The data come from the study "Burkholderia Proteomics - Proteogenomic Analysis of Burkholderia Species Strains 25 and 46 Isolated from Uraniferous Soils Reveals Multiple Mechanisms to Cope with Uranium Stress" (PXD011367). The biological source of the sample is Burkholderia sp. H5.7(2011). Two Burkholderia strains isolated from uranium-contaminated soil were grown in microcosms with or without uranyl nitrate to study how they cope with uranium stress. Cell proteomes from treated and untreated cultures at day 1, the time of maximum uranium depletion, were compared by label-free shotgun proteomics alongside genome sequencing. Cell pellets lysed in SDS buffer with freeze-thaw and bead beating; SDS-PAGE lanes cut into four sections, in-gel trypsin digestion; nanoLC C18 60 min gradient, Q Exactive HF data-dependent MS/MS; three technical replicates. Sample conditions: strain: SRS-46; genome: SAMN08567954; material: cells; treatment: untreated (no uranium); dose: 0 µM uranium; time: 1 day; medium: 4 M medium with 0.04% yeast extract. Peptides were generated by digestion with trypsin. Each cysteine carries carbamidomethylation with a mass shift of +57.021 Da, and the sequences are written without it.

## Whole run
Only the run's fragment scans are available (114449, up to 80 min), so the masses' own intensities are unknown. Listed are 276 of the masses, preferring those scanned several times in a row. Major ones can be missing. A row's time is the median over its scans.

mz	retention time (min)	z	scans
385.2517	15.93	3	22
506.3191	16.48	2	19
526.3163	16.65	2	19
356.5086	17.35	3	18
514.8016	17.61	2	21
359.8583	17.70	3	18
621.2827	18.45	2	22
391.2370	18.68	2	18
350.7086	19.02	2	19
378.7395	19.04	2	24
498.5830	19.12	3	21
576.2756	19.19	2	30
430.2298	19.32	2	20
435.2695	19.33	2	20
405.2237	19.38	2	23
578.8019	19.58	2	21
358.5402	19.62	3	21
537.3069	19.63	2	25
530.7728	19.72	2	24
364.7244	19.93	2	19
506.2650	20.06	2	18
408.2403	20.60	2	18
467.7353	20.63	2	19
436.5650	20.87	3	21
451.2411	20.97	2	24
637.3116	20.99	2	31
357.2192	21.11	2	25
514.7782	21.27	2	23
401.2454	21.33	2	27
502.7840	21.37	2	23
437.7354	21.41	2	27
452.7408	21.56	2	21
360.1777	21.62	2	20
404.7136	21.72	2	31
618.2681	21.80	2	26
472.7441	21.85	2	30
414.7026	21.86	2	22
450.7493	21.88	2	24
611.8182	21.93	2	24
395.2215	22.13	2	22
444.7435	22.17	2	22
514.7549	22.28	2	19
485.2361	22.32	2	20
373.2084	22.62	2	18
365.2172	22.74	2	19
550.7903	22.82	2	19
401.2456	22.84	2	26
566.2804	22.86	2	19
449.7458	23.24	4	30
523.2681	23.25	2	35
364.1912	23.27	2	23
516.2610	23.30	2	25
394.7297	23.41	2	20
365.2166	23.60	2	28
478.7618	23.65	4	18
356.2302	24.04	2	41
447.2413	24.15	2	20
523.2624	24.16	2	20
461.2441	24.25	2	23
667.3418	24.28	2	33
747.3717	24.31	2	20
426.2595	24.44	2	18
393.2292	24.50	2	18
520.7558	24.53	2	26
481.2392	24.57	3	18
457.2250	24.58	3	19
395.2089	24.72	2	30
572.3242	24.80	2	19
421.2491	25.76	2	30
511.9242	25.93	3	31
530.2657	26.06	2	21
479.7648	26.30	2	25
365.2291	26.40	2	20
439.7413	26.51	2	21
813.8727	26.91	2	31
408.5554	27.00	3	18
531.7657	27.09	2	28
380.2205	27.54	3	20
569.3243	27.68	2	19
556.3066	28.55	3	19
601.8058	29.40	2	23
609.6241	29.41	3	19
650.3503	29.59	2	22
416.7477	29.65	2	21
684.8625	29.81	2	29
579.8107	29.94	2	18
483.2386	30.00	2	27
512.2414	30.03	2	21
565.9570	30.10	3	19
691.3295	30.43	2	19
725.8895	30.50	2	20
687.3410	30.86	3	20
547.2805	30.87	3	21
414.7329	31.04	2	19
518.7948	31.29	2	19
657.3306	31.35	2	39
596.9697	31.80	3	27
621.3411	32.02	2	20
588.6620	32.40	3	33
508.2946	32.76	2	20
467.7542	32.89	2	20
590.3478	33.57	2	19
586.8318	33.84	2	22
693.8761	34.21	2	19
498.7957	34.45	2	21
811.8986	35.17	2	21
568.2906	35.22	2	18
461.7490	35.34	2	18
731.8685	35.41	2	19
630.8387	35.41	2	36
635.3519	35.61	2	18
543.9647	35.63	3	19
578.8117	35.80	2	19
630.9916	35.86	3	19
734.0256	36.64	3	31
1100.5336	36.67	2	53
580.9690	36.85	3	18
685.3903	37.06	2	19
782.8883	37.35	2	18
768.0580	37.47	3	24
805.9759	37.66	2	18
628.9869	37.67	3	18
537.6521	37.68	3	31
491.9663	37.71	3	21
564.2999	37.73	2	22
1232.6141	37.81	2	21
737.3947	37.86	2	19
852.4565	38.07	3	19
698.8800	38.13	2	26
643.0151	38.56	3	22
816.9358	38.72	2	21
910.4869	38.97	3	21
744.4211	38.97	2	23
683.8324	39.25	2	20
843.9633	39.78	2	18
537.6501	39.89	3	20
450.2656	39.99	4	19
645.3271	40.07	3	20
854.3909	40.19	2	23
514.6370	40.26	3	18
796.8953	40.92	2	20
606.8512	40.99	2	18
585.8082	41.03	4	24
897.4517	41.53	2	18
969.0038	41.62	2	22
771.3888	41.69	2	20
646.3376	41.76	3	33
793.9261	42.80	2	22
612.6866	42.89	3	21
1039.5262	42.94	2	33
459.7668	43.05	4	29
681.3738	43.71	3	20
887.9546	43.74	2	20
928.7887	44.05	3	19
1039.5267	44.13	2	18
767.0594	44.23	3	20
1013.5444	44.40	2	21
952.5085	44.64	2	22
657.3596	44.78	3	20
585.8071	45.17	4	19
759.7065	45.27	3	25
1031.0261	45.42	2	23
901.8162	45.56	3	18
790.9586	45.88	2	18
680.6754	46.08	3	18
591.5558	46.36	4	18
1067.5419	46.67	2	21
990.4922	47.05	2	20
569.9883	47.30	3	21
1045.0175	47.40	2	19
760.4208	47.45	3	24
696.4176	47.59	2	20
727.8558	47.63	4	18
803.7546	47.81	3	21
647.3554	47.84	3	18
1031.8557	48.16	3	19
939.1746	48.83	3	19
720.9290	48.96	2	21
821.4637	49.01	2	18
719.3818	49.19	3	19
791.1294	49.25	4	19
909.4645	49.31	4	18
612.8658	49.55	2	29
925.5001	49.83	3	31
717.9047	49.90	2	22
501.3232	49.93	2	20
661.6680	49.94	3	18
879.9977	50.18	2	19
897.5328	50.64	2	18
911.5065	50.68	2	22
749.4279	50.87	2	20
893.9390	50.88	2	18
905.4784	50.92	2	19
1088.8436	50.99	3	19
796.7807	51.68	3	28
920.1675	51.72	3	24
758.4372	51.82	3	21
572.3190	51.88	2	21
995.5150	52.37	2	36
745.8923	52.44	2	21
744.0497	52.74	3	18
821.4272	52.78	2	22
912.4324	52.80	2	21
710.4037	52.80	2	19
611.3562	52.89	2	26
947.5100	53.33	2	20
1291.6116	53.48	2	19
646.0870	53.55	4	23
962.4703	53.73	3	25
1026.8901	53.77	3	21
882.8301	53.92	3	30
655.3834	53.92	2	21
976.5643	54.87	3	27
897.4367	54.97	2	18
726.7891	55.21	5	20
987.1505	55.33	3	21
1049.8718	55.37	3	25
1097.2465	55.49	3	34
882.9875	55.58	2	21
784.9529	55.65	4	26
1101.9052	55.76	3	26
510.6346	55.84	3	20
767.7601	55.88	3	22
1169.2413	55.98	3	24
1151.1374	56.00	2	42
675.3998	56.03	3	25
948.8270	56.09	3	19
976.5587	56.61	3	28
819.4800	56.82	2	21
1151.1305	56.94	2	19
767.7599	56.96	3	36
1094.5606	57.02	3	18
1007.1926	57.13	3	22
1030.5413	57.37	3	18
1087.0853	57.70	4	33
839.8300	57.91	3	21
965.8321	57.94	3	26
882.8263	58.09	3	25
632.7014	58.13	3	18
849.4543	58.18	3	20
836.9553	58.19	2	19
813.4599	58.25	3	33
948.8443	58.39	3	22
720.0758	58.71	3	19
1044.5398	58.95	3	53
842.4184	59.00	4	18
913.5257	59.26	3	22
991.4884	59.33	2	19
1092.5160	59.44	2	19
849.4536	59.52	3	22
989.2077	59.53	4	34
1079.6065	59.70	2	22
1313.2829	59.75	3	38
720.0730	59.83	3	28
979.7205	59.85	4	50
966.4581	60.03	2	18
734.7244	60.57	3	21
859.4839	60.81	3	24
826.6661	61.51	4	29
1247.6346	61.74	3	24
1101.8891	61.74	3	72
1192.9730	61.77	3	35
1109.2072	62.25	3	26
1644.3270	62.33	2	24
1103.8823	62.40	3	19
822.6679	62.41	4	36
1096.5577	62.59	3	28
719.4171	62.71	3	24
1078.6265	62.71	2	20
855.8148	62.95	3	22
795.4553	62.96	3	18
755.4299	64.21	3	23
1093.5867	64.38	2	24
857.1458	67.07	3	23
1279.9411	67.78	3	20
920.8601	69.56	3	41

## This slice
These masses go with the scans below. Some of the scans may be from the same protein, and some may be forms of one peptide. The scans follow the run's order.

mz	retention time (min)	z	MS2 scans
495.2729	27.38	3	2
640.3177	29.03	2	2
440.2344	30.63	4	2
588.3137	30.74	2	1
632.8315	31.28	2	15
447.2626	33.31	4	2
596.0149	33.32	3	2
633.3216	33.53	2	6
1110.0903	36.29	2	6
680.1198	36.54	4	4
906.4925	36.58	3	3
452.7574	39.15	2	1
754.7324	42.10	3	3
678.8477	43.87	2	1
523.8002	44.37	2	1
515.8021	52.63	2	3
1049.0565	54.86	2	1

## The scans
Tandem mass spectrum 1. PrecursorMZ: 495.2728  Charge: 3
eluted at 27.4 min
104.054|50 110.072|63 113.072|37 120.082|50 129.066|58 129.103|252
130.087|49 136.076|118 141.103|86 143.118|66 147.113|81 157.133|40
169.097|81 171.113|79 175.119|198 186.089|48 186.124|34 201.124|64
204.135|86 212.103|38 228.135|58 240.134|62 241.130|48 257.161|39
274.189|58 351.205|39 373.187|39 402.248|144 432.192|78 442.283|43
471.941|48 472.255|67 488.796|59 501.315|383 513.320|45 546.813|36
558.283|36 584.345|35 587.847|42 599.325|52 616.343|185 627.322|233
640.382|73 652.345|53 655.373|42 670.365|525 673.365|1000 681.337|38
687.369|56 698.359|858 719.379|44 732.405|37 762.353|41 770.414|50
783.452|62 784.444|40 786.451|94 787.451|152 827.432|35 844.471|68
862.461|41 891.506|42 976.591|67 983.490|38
Candidate peptides:
  LRENGGAIGDVQVR	confident
Annotated peaks: 129.066: internal GA; 143.118: internal IG-CO; 171.113: internal IG; 175.119: y1; 186.089: internal GGA; 228.135: internal VQ; 257.161: y2-NH3; 274.189: y2; 402.248: y3; 501.315: y4; 599.325: a6; 616.343: y5; 627.322: b6; 670.365: a7; 673.365: y6; 681.337: b7-NH3; 698.359: b7; 786.451: y7; 983.490: b10

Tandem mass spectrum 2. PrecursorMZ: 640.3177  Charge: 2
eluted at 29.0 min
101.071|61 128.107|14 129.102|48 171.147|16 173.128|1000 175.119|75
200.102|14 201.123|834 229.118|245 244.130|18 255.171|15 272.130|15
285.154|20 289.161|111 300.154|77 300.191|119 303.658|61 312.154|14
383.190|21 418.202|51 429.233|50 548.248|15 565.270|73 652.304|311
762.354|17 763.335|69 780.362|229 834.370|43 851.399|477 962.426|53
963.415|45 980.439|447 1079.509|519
Candidate peptides:
  TVVEAQSFENR	confident
Annotated peaks: 101.071: Q immonium; 173.128: a2; 175.119: y1; 200.102: internal AQ; 201.123: b2; 229.118: internal VE; 289.161: y2; 300.154: internal VEA; 300.191: b3; 418.202: y3; 429.233: b4; 548.248: y4-NH3; 565.270: y4; 652.304: y5; 762.354: y6-H2O; 763.335: y6-NH3; 780.362: y6; 834.370: y7-NH3; 851.399: y7; 962.426: y8-H2O; 963.415: y8-NH3; 980.439: y8; 1079.509: y9

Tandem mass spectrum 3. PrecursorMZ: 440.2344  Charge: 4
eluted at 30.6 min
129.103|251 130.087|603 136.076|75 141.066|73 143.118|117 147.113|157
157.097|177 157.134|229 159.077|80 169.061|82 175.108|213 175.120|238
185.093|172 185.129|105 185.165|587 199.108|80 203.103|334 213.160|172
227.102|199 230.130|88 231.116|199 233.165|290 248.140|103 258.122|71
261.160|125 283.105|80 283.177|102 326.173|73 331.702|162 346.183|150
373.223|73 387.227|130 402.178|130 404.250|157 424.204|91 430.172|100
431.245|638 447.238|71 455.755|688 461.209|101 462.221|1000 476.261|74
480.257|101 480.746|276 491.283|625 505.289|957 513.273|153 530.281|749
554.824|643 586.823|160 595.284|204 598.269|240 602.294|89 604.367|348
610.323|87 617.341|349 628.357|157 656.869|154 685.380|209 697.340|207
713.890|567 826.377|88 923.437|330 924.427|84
Candidate peptides:
  TTEGGGFVVHRPFPTR	confident
Annotated peaks: 175.108: a2; 175.120: y1; 185.093: b2-H2O; 203.103: b2; 373.223: y3; 387.227: y6++; 447.238: y7-NH3++; 455.755: y7++; 476.261: y13+++; 505.289: y8++; 554.824: y9++; 617.341: y5; 628.357: y10++; 656.869: y11++; 685.380: y12++; 713.890: y13++

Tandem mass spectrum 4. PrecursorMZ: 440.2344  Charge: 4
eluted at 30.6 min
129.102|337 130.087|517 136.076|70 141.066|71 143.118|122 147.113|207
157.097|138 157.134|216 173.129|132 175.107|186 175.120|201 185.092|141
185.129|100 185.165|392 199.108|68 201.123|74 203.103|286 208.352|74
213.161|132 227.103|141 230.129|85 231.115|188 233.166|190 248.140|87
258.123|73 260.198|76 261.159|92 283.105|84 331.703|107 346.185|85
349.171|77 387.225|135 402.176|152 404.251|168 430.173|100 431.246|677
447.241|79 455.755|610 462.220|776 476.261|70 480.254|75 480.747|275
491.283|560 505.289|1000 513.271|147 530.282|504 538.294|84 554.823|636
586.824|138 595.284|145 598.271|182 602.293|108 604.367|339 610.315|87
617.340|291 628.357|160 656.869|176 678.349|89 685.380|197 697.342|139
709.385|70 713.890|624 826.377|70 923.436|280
The same precursor as scan 3 and at about the same time. The peaks in common include scan 3's y7++, y8++, y9++, y10++, y11++, y12++, y13++ and y13+++.
Candidate peptides:
  TTEGGGFVVHRPFPTR	confident
Annotated peaks: 175.107: a2; 175.120: y1; 185.092: b2-H2O; 203.103: b2; 387.225: y6++; 447.241: y7-NH3++; 455.755: y7++; 476.261: y13+++; 505.289: y8++; 554.823: y9++; 617.340: y5; 628.357: y10++; 656.869: y11++; 685.380: y12++; 713.890: y13++

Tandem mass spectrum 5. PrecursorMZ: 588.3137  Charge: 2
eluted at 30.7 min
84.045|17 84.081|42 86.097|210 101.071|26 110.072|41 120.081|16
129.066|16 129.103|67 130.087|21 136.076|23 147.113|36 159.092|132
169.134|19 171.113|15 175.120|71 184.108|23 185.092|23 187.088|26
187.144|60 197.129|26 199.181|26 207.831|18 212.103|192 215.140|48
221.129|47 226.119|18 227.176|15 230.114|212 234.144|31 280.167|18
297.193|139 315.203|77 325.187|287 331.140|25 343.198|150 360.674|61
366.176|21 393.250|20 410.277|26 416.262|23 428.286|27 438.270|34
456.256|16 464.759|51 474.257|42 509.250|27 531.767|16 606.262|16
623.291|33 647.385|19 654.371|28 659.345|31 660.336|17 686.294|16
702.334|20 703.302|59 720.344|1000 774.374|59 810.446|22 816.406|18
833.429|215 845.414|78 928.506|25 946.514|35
Candidate peptides:
  GATIIPNGYNR	confident
Annotated peaks: 86.097: L/I immonium; 101.071: a2; 129.066: b2; 136.076: Y immonium; 175.120: y1; 187.144: internal TI-CO; 197.129: internal TI-H2O; 199.181: internal II-CO; 212.103: b3-H2O; 215.140: internal TI; 227.176: internal II; 230.114: b3; 315.203: a4; 325.187: b4-H2O; 343.198: b4; 360.674: y6++; 438.270: b5-H2O; 509.250: y4; 606.262: y5-NH3; 623.291: y5; 720.344: y6; 816.406: y7-NH3; 833.429: y7; 946.514: y8

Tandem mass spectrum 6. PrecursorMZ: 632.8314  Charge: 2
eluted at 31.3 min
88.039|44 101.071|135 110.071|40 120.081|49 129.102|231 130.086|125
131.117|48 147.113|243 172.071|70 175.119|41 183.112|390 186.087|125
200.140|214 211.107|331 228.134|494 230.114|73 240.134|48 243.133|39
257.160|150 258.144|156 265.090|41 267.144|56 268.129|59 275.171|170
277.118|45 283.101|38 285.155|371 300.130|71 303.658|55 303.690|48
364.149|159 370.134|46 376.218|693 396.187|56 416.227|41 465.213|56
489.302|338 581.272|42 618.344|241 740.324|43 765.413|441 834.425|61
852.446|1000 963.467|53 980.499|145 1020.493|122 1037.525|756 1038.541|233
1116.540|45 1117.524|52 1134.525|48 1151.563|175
Candidate peptides:
  LNGQSFEITQK	confident
Annotated peaks: 101.071: Q immonium; 120.081: F immonium; 129.102: y1-H2O; 130.086: y1-NH3; 147.113: y1; 172.071: internal NG; 186.087: internal GQ; 200.140: a2; 211.107: b2-NH3; 228.134: b2; 230.114: internal TQ; 243.133: internal EI; 257.160: a3; 258.144: y2-NH3; 267.144: b3-H2O; 268.129: b3-NH3; 275.171: y2; 277.118: internal FE; 285.155: b3; 300.130: internal NGQ; 364.149: internal SFE; 376.218: y3; 396.187: b4-NH3; 489.302: y4; 618.344: y5; 765.413: y6; 852.446: y7; 980.499: y8; 1020.493: y9-NH3; 1037.525: y9; 1151.563: y10

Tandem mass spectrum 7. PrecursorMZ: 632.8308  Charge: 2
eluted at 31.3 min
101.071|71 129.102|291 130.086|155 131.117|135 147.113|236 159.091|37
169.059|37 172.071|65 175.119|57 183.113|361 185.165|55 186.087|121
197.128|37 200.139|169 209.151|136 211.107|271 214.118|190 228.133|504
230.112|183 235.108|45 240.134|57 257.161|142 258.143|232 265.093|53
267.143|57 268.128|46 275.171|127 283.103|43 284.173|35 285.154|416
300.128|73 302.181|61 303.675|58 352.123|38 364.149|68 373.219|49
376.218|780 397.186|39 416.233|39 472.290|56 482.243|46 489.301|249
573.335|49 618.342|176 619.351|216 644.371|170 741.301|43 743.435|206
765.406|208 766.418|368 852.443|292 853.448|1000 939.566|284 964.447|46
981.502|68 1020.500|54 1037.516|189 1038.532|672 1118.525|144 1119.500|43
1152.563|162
The same precursor as scan 6 and at about the same time. The peaks in common include that scan's y1, y2, y3, y4, y5, y6, y7 and y9.
Candidate peptides:
  LNGQSFEITQK	confident
Annotated peaks: 101.071: Q immonium; 129.102: y1-H2O; 130.086: y1-NH3; 147.113: y1; 172.071: internal NG; 186.087: internal GQ; 200.139: a2; 211.107: b2-NH3; 228.133: b2; 230.112: internal TQ; 235.108: internal SF; 257.161: a3; 258.143: y2-NH3; 267.143: b3-H2O; 268.128: b3-NH3; 275.171: y2; 285.154: b3; 300.128: internal NGQ; 364.149: internal SFE; 376.218: y3; 489.301: y4; 618.342: y5; 765.406: y6; 852.443: y7; 1020.500: y9-NH3; 1037.516: y9

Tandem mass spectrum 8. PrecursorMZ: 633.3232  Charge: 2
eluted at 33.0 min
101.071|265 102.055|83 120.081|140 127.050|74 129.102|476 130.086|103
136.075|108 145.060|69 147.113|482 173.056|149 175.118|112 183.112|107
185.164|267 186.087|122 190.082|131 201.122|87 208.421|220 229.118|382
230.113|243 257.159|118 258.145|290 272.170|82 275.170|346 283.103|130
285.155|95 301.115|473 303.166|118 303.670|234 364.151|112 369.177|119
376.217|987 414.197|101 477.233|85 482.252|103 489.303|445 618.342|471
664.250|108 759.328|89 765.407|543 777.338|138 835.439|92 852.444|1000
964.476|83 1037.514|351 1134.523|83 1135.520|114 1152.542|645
Relative to scan 6, this peptide measures about 0.98 Da heavier. Shared peaks include scan 6's y1, y2, y3, y4, y5, y6, y7 and y9. Moved by the same mass: that scan's b2 to 229.118, y10 to 1152.542.
Candidate peptides:
  LN[Deamidated]GQSFEITQK	confident
Annotated peaks: 101.071: Q immonium; 102.055: E immonium; 120.081: F immonium; 129.102: y1-H2O; 130.086: y1-NH3; 145.060: internal N[Deamidated]G-CO; 147.113: y1; 173.056: internal N[Deamidated]G; 186.087: internal GQ; 201.122: a2; 229.118: b2; 230.113: internal TQ; 257.159: y2-H2O; 258.145: a3; 275.170: y2; 301.115: internal N[Deamidated]GQ; 364.151: internal SFE; 376.217: y3; 414.197: b4; 477.233: internal SFEI; 489.303: y4; 618.342: y5; 759.328: b7-H2O; 765.407: y6; 777.338: b7; 852.444: y7; 1037.514: y9; 1134.523: y10-H2O; 1135.520: y10-NH3; 1152.542: y10

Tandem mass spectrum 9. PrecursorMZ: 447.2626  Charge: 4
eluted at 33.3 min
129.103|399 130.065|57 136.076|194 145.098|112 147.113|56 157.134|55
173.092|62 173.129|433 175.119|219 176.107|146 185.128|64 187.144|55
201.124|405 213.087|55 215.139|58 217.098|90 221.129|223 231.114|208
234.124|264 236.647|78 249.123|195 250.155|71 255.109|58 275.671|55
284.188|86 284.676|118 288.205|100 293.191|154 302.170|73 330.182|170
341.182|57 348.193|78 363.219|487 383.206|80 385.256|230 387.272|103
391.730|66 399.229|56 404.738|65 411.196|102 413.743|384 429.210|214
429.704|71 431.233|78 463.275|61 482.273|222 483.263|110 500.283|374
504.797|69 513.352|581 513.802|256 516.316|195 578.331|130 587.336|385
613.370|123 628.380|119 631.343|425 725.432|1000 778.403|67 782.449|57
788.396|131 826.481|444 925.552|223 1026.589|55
Candidate peptides:
  VKGNTLFTVTPDKPLR	confident
Annotated peaks: 173.129: internal TV-CO; 175.119: y1; 187.144: internal TL-CO; 201.124: internal TV; 213.087: internal PD; 215.139: internal TL; 221.129: internal FT-CO; 231.114: internal FT-H2O; 249.123: internal FT; 288.205: y2; 302.170: internal TVT; 330.182: internal FTV-H2O; 341.182: internal PDK; 348.193: internal FTV; 363.219: y6++; 385.256: y3; 404.738: y7-H2O++; 413.743: y7++; 463.275: y8++; 482.273: b5-H2O; 500.283: b5; 504.797: y9-H2O++; 513.352: y4; 513.802: y9++; 578.331: y10-H2O++; 587.336: y10++; 613.370: b6; 628.380: y5; 725.432: y6; 826.481: y7; 925.552: y8; 1026.589: y9

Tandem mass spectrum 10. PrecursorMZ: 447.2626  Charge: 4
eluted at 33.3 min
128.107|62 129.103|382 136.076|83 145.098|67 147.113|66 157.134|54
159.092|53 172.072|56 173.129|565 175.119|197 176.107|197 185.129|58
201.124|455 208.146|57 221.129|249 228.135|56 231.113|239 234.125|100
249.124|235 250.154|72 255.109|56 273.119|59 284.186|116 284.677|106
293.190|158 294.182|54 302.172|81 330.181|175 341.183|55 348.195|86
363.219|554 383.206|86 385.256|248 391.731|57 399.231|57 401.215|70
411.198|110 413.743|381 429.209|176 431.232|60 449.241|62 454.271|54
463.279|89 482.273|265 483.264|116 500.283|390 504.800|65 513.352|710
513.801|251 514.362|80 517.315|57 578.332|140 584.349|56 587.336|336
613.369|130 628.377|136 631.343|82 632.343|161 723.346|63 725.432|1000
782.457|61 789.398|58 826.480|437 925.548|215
The same precursor as scan 9 and at about the same time. The peaks in common include scan 9's y6, y6++, y7, y7++, y8, y8++, y9++ and y10++.
Candidate peptides:
  VKGNTLFTVTPDKPLR	confident
Annotated peaks: 172.072: internal GN; 173.129: internal TV-CO; 175.119: y1; 201.124: internal TV; 221.129: internal FT-CO; 231.113: internal FT-H2O; 249.124: internal FT; 255.109: internal GNT-H2O; 273.119: internal GNT; 302.172: internal TVT; 330.181: internal FTV-H2O; 341.183: internal PDK; 348.195: internal FTV; 363.219: y6++; 385.256: y3; 399.231: b4; 401.215: internal KGNT; 413.743: y7++; 449.241: internal FTVT; 454.271: y8-H2O++; 463.279: y8++; 482.273: b5-H2O; 500.283: b5; 504.800: y9-H2O++; 513.352: y4; 513.801: y9++; 578.332: y10-H2O++; 587.336: y10++; 613.369: b6; 628.377: y5; 725.432: y6; 826.480: y7; 925.548: y8

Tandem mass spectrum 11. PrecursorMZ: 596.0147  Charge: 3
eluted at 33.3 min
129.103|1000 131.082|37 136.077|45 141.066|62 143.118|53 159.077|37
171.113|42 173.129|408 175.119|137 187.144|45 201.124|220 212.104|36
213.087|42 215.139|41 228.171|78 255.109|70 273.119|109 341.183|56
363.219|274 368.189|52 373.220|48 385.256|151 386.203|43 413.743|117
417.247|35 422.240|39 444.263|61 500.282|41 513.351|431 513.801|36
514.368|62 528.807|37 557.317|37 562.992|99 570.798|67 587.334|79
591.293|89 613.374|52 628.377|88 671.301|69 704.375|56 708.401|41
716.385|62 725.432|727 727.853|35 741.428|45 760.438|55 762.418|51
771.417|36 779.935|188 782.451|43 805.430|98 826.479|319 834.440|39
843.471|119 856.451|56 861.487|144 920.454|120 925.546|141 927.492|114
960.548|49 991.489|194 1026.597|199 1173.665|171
Same neutral mass as scan 9, at another charge and at about the same time. The peaks in common include that scan's y6, y6++, y7, y7++, y8, y9, y9++ and y10++.
Candidate peptides:
  VKGNTLFTVTPDKPLR	confident
Annotated peaks: 173.129: internal TV-CO; 175.119: y1; 187.144: internal TL-CO; 201.124: internal TV; 213.087: internal PD; 215.139: internal TL; 228.171: b2; 255.109: internal GNT-H2O; 273.119: internal GNT; 341.183: internal PDK; 363.219: y6++; 385.256: y3; 386.203: internal GNTL; 413.743: y7++; 422.240: b8-H2O++; 500.282: b5; 513.351: y4; 513.801: y9++; 562.992: y15+++; 587.334: y10++; 628.377: y5; 708.401: y6-NH3; 725.432: y6; 760.438: b7; 771.417: y14-NH3++; 779.935: y14++; 826.479: y7; 843.471: b8-H2O; 861.487: b8; 925.546: y8; 960.548: b9; 1026.597: y9; 1173.665: y10

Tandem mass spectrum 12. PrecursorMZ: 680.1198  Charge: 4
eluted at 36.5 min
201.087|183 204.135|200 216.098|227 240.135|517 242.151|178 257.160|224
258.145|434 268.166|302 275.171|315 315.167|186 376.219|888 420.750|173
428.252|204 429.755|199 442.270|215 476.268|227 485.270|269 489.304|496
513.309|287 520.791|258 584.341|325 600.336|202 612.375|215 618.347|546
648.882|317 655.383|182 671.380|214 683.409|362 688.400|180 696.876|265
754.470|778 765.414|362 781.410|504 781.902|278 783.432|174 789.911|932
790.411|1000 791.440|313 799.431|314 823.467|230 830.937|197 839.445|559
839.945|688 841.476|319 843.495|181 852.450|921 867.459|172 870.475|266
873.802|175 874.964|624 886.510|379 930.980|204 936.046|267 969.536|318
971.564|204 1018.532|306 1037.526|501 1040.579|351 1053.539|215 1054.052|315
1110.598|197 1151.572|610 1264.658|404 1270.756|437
Relative to scan 6, the neutral mass is about 1452.80 Da heavier. The peaks in common include scan 6's y2, y3, y4, y5, y6, y7, y9 and y10.
Candidate peptides:
  VAAEKLAASQAVGEKLNGQSFEITQK	confident
Annotated peaks: 201.087: internal AE; 216.098: internal SQ; 242.151: b3; 257.160: y2-H2O; 258.145: y2-NH3; 275.171: y2; 315.167: internal GEK; 376.219: y3; 428.252: internal GEKL; 442.270: internal AEKL; 476.268: b10-H2O++; 485.270: b10++; 489.304: y4; 520.791: b11++; 600.336: y5-H2O; 612.375: b6; 618.347: y5; 683.409: b7; 696.876: y12++; 765.414: y6; 781.410: b23+++; 789.911: y14++; 790.411: y14++ 13C; 823.467: b9-H2O; 830.937: y15-NH3++; 839.445: y15++; 839.945: y15++ 13C; 841.476: b9; 852.450: y7; 874.964: y16++; 969.536: b10; 1037.526: y9; 1040.579: b11; 1053.539: y20++; 1151.572: y10; 1264.658: y11

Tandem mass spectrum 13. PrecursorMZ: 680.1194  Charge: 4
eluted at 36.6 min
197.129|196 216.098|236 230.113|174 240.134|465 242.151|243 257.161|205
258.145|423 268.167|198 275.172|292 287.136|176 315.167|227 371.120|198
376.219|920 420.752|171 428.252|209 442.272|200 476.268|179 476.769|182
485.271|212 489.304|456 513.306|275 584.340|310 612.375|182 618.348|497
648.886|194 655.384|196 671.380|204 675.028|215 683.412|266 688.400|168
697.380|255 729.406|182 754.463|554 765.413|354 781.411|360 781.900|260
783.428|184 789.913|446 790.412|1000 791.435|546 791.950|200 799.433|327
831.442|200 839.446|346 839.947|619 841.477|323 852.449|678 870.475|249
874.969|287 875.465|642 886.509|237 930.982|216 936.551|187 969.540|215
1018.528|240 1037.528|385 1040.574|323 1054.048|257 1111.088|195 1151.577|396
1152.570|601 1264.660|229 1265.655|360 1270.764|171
The same precursor as scan 12 and at about the same time. Shared peaks include scan 12's y6, y7, y9, y10, y11, y14++, y15++ and y16++.
Candidate peptides:
  VAAEKLAASQAVGEKLNGQSFEITQK	confident
Annotated peaks: 216.098: internal SQ; 230.113: internal TQ; 242.151: b3; 257.161: y2-H2O; 258.145: y2-NH3; 275.172: y2; 287.136: internal ASQ; 315.167: internal GEK; 376.219: y3; 428.252: internal GEKL; 476.268: b10-H2O++; 476.769: b10-H2O++ 13C; 485.271: b10++; 489.304: y4; 612.375: b6; 618.348: y5; 683.412: b7; 765.413: y6; 781.411: b23+++; 789.913: y14++; 839.446: y15++; 839.947: y15++ 13C; 841.477: b9; 852.449: y7; 874.969: y16++; 969.540: b10; 1037.528: y9; 1040.574: b11; 1151.577: y10; 1264.660: y11; 1265.655: y24-NH3++

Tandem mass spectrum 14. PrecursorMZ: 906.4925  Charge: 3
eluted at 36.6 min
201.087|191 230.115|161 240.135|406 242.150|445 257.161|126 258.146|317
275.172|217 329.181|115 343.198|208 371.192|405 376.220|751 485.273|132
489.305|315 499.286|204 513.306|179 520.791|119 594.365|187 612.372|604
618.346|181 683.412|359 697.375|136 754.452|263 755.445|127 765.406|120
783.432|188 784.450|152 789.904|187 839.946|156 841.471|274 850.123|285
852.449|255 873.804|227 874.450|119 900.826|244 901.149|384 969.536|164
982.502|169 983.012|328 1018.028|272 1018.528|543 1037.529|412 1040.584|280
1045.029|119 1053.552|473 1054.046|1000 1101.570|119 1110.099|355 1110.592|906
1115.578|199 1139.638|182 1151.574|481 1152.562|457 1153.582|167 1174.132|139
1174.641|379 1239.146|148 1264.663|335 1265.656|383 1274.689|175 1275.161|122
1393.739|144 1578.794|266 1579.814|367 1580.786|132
The same neutral mass as scan 12, at another charge and at about the same time. The peaks in common include that scan's y5, y6, y7, y9, y10, y11, y14++ and y20++.
Candidate peptides:
  VAAEKLAASQAVGEKLNGQSFEITQK	confident
Annotated peaks: 201.087: internal AE; 230.115: internal TQ; 242.150: b3; 257.161: y2-H2O; 258.146: y2-NH3; 275.172: y2; 329.181: internal AEK; 343.198: a4; 371.192: b4; 376.220: y3; 485.273: b10++; 489.305: y4; 499.286: b5; 520.791: b11++; 594.365: b6-H2O; 612.372: b6; 618.346: y5; 683.412: b7; 754.452: b8; 765.406: y6; 789.904: y14++; 841.471: b9; 852.449: y7; 900.826: parent-NH3+++; 969.536: b10; 982.502: y18++; 983.012: y18++ 13C; 1018.028: y19++; 1018.528: y19++ 13C; 1037.529: y9; 1040.584: b11; 1045.029: y20-NH3++; 1053.552: y20++; 1054.046: y20++ 13C; 1101.570: y21-NH3++; 1110.099: y21++; 1110.592: y21++ 13C; 1139.638: b12; 1151.574: y10; 1174.132: y22++; 1174.641: y22++ 13C; 1264.663: y11; 1265.656: y24-NH3++; 1578.794: y14

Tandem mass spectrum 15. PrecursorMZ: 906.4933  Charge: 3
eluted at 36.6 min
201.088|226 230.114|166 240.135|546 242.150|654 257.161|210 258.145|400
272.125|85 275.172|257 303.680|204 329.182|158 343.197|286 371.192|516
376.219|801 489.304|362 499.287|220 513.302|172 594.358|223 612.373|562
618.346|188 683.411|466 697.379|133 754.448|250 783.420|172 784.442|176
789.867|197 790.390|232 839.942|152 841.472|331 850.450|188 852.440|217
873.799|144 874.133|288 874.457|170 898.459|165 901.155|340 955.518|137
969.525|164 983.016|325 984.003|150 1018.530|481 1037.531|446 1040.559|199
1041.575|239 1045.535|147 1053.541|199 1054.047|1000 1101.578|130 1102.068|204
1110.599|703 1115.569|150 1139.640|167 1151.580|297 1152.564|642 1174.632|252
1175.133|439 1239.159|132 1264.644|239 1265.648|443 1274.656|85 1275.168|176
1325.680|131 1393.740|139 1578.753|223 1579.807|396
Same precursor as scan 14 and at about the same time. Shared peaks include that scan's y3, y4, y5, y7, y9, y10, y11 and y20++.
Candidate peptides:
  VAAEKLAASQAVGEKLNGQSFEITQK	confident
Annotated peaks: 201.088: internal AE; 230.114: internal TQ; 242.150: b3; 257.161: y2-H2O; 258.145: y2-NH3; 272.125: internal AAE; 275.172: y2; 329.182: internal AEK; 343.197: a4; 371.192: b4; 376.219: y3; 489.304: y4; 499.287: b5; 594.358: b6-H2O; 612.373: b6; 618.346: y5; 683.411: b7; 754.448: b8; 841.472: b9; 852.440: y7; 969.525: b10; 1037.531: y9; 1040.559: b11; 1053.541: y20++; 1101.578: y21-NH3++; 1139.640: b12; 1151.580: y10; 1264.644: y11; 1265.648: y24-NH3++

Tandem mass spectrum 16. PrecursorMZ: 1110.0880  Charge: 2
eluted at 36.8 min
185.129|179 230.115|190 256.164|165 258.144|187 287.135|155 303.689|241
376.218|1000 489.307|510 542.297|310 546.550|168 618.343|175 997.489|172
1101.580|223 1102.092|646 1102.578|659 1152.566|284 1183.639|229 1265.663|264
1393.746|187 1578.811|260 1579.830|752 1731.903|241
Compared with scan 13, the neutral mass is about 498.29 Da lighter. Shared peaks include scan 13's y3, y4 and y5. Moved by the same mass: that scan's b7 to 185.129 (b2 here), b11 to 542.297 (b6 here).
Candidate peptides:
  LAASQAVGEKLNGQSFEITQK	fairly confident
Annotated peaks: 185.129: b2; 230.115: internal TQ; 256.164: b3; 258.144: y2-NH3; 287.135: internal ASQ; 376.218: y3; 489.307: y4; 542.297: b6; 618.343: y5; 1101.580: parent-NH3++; 1578.811: y14; 1731.903: y16-NH3

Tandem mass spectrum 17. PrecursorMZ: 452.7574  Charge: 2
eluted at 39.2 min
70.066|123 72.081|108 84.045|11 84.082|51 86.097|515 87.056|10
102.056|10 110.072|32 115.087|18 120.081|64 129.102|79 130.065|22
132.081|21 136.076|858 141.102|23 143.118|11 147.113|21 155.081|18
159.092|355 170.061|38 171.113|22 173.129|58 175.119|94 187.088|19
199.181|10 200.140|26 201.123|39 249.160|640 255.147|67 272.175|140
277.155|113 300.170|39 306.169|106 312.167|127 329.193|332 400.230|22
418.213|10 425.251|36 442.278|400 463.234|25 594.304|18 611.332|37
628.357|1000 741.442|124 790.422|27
Candidate peptides:
  YLWIGPR	confident
Annotated peaks: 70.066: P immonium; 86.097: L/I immonium; 136.076: Y immonium; 143.118: internal IG-CO; 155.081: internal GP; 159.092: W immonium; 171.113: internal IG; 175.119: y1; 249.160: a2; 255.147: y2-NH3; 272.175: y2; 277.155: b2; 300.170: internal LW; 306.169: y5-NH3++; 312.167: y3-NH3; 329.193: y3; 425.251: y4-NH3; 442.278: y4; 463.234: b3; 611.332: y5-NH3; 628.357: y5; 741.442: y6

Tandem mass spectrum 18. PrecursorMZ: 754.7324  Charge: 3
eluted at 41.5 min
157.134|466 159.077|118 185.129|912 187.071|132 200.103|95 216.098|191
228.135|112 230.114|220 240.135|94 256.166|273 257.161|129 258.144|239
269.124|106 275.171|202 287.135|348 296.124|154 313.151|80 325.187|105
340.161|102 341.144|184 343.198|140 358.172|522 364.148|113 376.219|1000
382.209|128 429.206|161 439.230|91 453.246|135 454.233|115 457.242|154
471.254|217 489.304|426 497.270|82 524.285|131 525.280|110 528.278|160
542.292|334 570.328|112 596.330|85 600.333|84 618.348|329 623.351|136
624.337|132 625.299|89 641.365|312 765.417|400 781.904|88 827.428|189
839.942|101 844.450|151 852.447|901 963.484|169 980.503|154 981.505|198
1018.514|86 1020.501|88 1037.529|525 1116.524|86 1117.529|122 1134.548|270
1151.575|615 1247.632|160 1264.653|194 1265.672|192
Candidate peptides: unidentified

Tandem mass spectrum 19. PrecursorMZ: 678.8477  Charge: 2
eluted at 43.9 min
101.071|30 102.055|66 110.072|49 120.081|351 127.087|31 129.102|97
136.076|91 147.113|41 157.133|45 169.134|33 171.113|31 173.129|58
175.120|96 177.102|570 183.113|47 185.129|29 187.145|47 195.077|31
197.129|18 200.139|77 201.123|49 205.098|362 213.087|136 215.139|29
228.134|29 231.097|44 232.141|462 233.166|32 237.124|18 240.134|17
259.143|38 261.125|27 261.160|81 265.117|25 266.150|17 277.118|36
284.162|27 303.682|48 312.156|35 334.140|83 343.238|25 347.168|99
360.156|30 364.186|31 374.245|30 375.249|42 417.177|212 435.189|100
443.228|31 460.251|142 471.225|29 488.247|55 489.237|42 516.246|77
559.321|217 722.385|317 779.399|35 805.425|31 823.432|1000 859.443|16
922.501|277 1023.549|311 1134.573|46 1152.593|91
Candidate peptides:
  GFETVTYVLDGR	confident
Annotated peaks: 102.055: E immonium; 120.081: F immonium; 136.076: Y immonium; 173.129: internal TV-CO; 175.120: y1; 177.102: a2; 183.113: internal TV-H2O; 201.123: internal TV; 205.098: b2; 213.087: internal ET-H2O; 231.097: internal ET; 232.141: y2; 237.124: internal TY-CO; 265.117: internal TY; 277.118: internal FE; 334.140: b3; 347.168: y3; 364.186: internal VTY; 417.177: b4-H2O; 435.189: b4; 443.228: y4-NH3; 460.251: y4; 516.246: b5-H2O; 559.321: y5; 722.385: y6; 805.425: y7-H2O; 823.432: y7; 922.501: y8; 1023.549: y9; 1134.573: y10-H2O; 1152.593: y10

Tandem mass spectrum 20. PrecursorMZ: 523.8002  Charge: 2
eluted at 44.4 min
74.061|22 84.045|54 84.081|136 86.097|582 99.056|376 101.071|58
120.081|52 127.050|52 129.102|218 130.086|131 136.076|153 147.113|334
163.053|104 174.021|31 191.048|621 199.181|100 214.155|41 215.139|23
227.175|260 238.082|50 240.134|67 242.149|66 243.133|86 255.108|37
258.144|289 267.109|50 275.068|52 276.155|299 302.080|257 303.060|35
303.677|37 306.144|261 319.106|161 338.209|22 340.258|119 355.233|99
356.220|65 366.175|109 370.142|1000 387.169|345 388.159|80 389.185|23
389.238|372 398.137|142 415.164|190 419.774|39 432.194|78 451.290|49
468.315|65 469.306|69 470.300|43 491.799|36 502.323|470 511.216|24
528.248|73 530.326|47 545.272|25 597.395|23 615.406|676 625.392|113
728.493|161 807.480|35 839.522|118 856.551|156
Candidate peptides:
  [Carbamyl]-M[Oxidation]QIILLEK	fairly confident
Annotated peaks: 84.045: E-H2O immonium; 84.081: K-NH3 immonium; 86.097: L/I immonium; 101.071: Q immonium; 129.102: y1-H2O; 130.086: y1-NH3; 147.113: y1; 163.053: a1; 191.048: b1; 199.181: internal II-CO; 214.155: internal QI-CO; 215.139: internal LE-CO; 227.175: internal II; 242.149: internal QI; 243.133: internal LE; 255.108: b2-CH4SO; 258.144: y2-H2O; 276.155: y2; 302.080: b2-NH3; 319.106: b2; 338.209: internal LLE-H2O; 340.258: internal IIL; 355.233: internal QII; 356.220: internal LLE; 389.238: y3; 415.164: b3-NH3; 419.774: y7-H2O++; 432.194: b3; 468.315: internal QIIL; 491.799: parent-CH4SO++; 502.323: y4; 528.248: b4-NH3; 545.272: b4; 597.395: y5-H2O; 615.406: y5; 728.493: y6; 839.522: y7-NH3; 856.551: y7

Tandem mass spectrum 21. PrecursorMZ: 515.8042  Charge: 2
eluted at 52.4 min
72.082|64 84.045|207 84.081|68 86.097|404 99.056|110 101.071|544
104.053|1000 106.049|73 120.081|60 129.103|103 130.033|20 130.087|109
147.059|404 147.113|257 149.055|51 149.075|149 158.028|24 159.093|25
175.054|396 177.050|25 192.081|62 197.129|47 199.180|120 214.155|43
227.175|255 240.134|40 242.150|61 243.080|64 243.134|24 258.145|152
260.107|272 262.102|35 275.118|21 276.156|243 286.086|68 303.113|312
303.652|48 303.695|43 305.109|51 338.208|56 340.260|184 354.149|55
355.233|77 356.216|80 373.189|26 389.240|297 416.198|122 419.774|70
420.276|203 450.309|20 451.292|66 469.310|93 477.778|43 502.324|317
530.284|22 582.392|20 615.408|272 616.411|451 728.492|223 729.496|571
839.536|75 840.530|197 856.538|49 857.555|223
Against scan 20, the neutral mass is about 15.99 Da lighter. Shared peaks include scan 20's y1, y2, y3, y4, y5 and y6. Shifted by that mass: that scan's b1 to 175.054, b2 to 303.113, b3 to 416.198.
Candidate peptides:
  [Carbamyl]-MQIILLEK	fairly confident
Annotated peaks: 84.045: E-H2O immonium; 84.081: K-NH3 immonium; 86.097: L/I immonium; 101.071: Q immonium; 104.053: M immonium; 129.103: y1-H2O; 130.087: y1-NH3; 147.059: a1; 147.113: y1; 175.054: b1; 199.180: internal II-CO; 214.155: internal QI-CO; 227.175: internal II; 242.150: internal QI; 243.134: internal LE; 258.145: y2-H2O; 275.118: a2; 276.156: y2; 286.086: b2-NH3; 303.113: b2; 338.208: internal LLE-H2O; 340.260: internal IIL; 355.233: internal QII; 356.216: internal LLE; 389.240: y3; 416.198: b3; 419.774: y7-H2O++; 502.324: y4; 615.408: y5; 728.492: y6

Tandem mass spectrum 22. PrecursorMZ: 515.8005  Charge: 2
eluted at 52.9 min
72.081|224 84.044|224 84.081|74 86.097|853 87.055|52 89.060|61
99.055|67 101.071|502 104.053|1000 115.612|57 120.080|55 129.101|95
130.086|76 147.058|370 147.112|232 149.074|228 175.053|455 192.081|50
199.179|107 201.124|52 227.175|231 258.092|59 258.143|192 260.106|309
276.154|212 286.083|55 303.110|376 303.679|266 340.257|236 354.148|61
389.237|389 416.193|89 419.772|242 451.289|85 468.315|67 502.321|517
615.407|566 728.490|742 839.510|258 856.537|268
Same precursor as scan 21. The peaks in common include scan 21's b2, b3, y1, y2, y3, y4, y5 and y6.
Candidate peptides:
  [Carbamyl]-MQIILLEK	fairly confident
Annotated peaks: 84.044: E-H2O immonium; 84.081: K-NH3 immonium; 86.097: L/I immonium; 101.071: Q immonium; 104.053: M immonium; 129.101: y1-H2O; 130.086: y1-NH3; 147.058: a1; 147.112: y1; 175.053: b1; 199.179: internal II-CO; 227.175: internal II; 258.143: y2-H2O; 276.154: y2; 286.083: b2-NH3; 303.110: b2; 340.257: internal IIL; 389.237: y3; 416.193: b3; 419.772: y7-H2O++; 468.315: internal QIIL; 502.321: y4; 615.407: y5; 728.490: y6; 839.510: y7-NH3; 856.537: y7

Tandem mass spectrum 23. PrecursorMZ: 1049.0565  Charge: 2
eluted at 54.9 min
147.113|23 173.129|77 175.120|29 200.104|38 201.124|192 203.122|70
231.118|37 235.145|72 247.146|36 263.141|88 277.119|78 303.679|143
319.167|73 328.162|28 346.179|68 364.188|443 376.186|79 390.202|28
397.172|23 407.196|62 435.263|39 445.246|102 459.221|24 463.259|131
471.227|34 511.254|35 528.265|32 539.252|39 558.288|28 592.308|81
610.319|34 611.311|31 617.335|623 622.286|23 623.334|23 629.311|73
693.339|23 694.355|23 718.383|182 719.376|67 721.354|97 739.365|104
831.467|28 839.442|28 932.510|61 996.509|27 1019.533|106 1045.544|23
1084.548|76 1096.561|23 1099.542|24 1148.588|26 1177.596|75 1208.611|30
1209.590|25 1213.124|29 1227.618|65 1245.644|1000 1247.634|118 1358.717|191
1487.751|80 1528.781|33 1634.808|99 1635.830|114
Candidate peptides:
  SLYVFELPESTLTPLMEK	fairly confident
Annotated peaks: 147.113: y1; 173.129: a2; 201.124: b2; 235.145: internal YV-CO; 247.146: internal VF; 263.141: internal YV; 277.119: internal FE; 346.179: b3-H2O; 364.188: b3; 376.186: internal VFE; 390.202: internal FEL; 407.196: y3; 435.263: a4; 445.246: b4-H2O; 463.259: b4; 471.227: internal PLME; 528.265: internal PESTL; 539.252: internal YVFE; 592.308: b5-H2O; 610.319: b5; 617.335: y5; 623.334: y11++; 629.311: internal PESTLT; 718.383: y6; 721.354: b6-H2O; 739.365: b6; 831.467: y7; 932.510: y8; 996.509: y17-H2O++; 1019.533: y9; 1148.588: y10; 1227.618: y11-H2O; 1245.644: y11; 1358.717: y12; 1487.751: y13; 1634.808: y14

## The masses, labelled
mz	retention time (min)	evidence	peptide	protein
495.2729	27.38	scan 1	LRENGGAIGDVQVR	CBS domain protein (A0AA88Z2E2)
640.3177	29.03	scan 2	TVVEAQSFENR	CBS domain protein (A0AA88Z2E2)
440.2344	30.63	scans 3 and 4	TTEGGGFVVHRPFPTR	Pirin (A0AAU8UCP9)
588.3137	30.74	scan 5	GATIIPNGYNR	Damage-inducible protein (A0A1B4L9L5)
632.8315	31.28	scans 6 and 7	LNGQSFEITQK	a variant or close relative of rplI
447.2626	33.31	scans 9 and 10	VKGNTLFTVTPDKPLR	CBS domain protein (A0AA88Z2E2)
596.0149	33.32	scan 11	VKGNTLFTVTPDKPLR	CBS domain protein (A0AA88Z2E2)
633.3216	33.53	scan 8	LN[Deamidated]GQSFEITQK	a variant or close relative of rplI
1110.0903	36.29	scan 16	LAASQAVGEKLNGQSFEITQK	a variant or close relative of rplI
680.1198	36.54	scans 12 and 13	VAAEKLAASQAVGEKLNGQSFEITQK	a variant or close relative of rplI
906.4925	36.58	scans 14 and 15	VAAEKLAASQAVGEKLNGQSFEITQK	a variant or close relative of rplI
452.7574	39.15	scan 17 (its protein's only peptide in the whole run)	YLWIGPR	Folate-binding protein (A0A1B4PSE0) (rests on one peptide)
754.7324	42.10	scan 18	unlabelled	-
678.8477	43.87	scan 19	GFETVTYVLDGR	Pirin (A0AAU8UCP9)
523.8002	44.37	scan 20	[Carbamyl]-M[Oxidation]QIILLEK	rplI
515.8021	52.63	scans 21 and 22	[Carbamyl]-MQIILLEK	rplI
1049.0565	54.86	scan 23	SLYVFELPESTLTPLMEK	Damage-inducible protein (A0A1B4L9L5)

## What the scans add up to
- Scans 1, 2, 9, 10 and 11: 3 peptides of CBS domain protein (DM43_3338, A0AA88Z2E2, Burkholderia cepacia). These scans cover residues 9-24, 59-72 and 122-132 of its 151 residues.
- Scans 3, 4 and 19: 2 peptides of Pirin (WK67_15380, A0AAU8UCP9, Burkholderia ubonensis). These scans cover residues 16-31 and 65-76 of its 290 residues.
- Scans 5 and 23: 2 peptides of Damage-inducible protein (WJ35_01335, A0A1B4L9L5, Burkholderia ubonensis). These scans cover residues 133-143 and 187-204 of its 271 residues.
- Scans 6, 7, 8, 12, 13, 14, 15, 16, 20, 21 and 22: 4 peptides of Large ribosomal subunit protein bL9 (rplI, A0A107EAY8, Burkholderia ubonensis) or of its close relatives.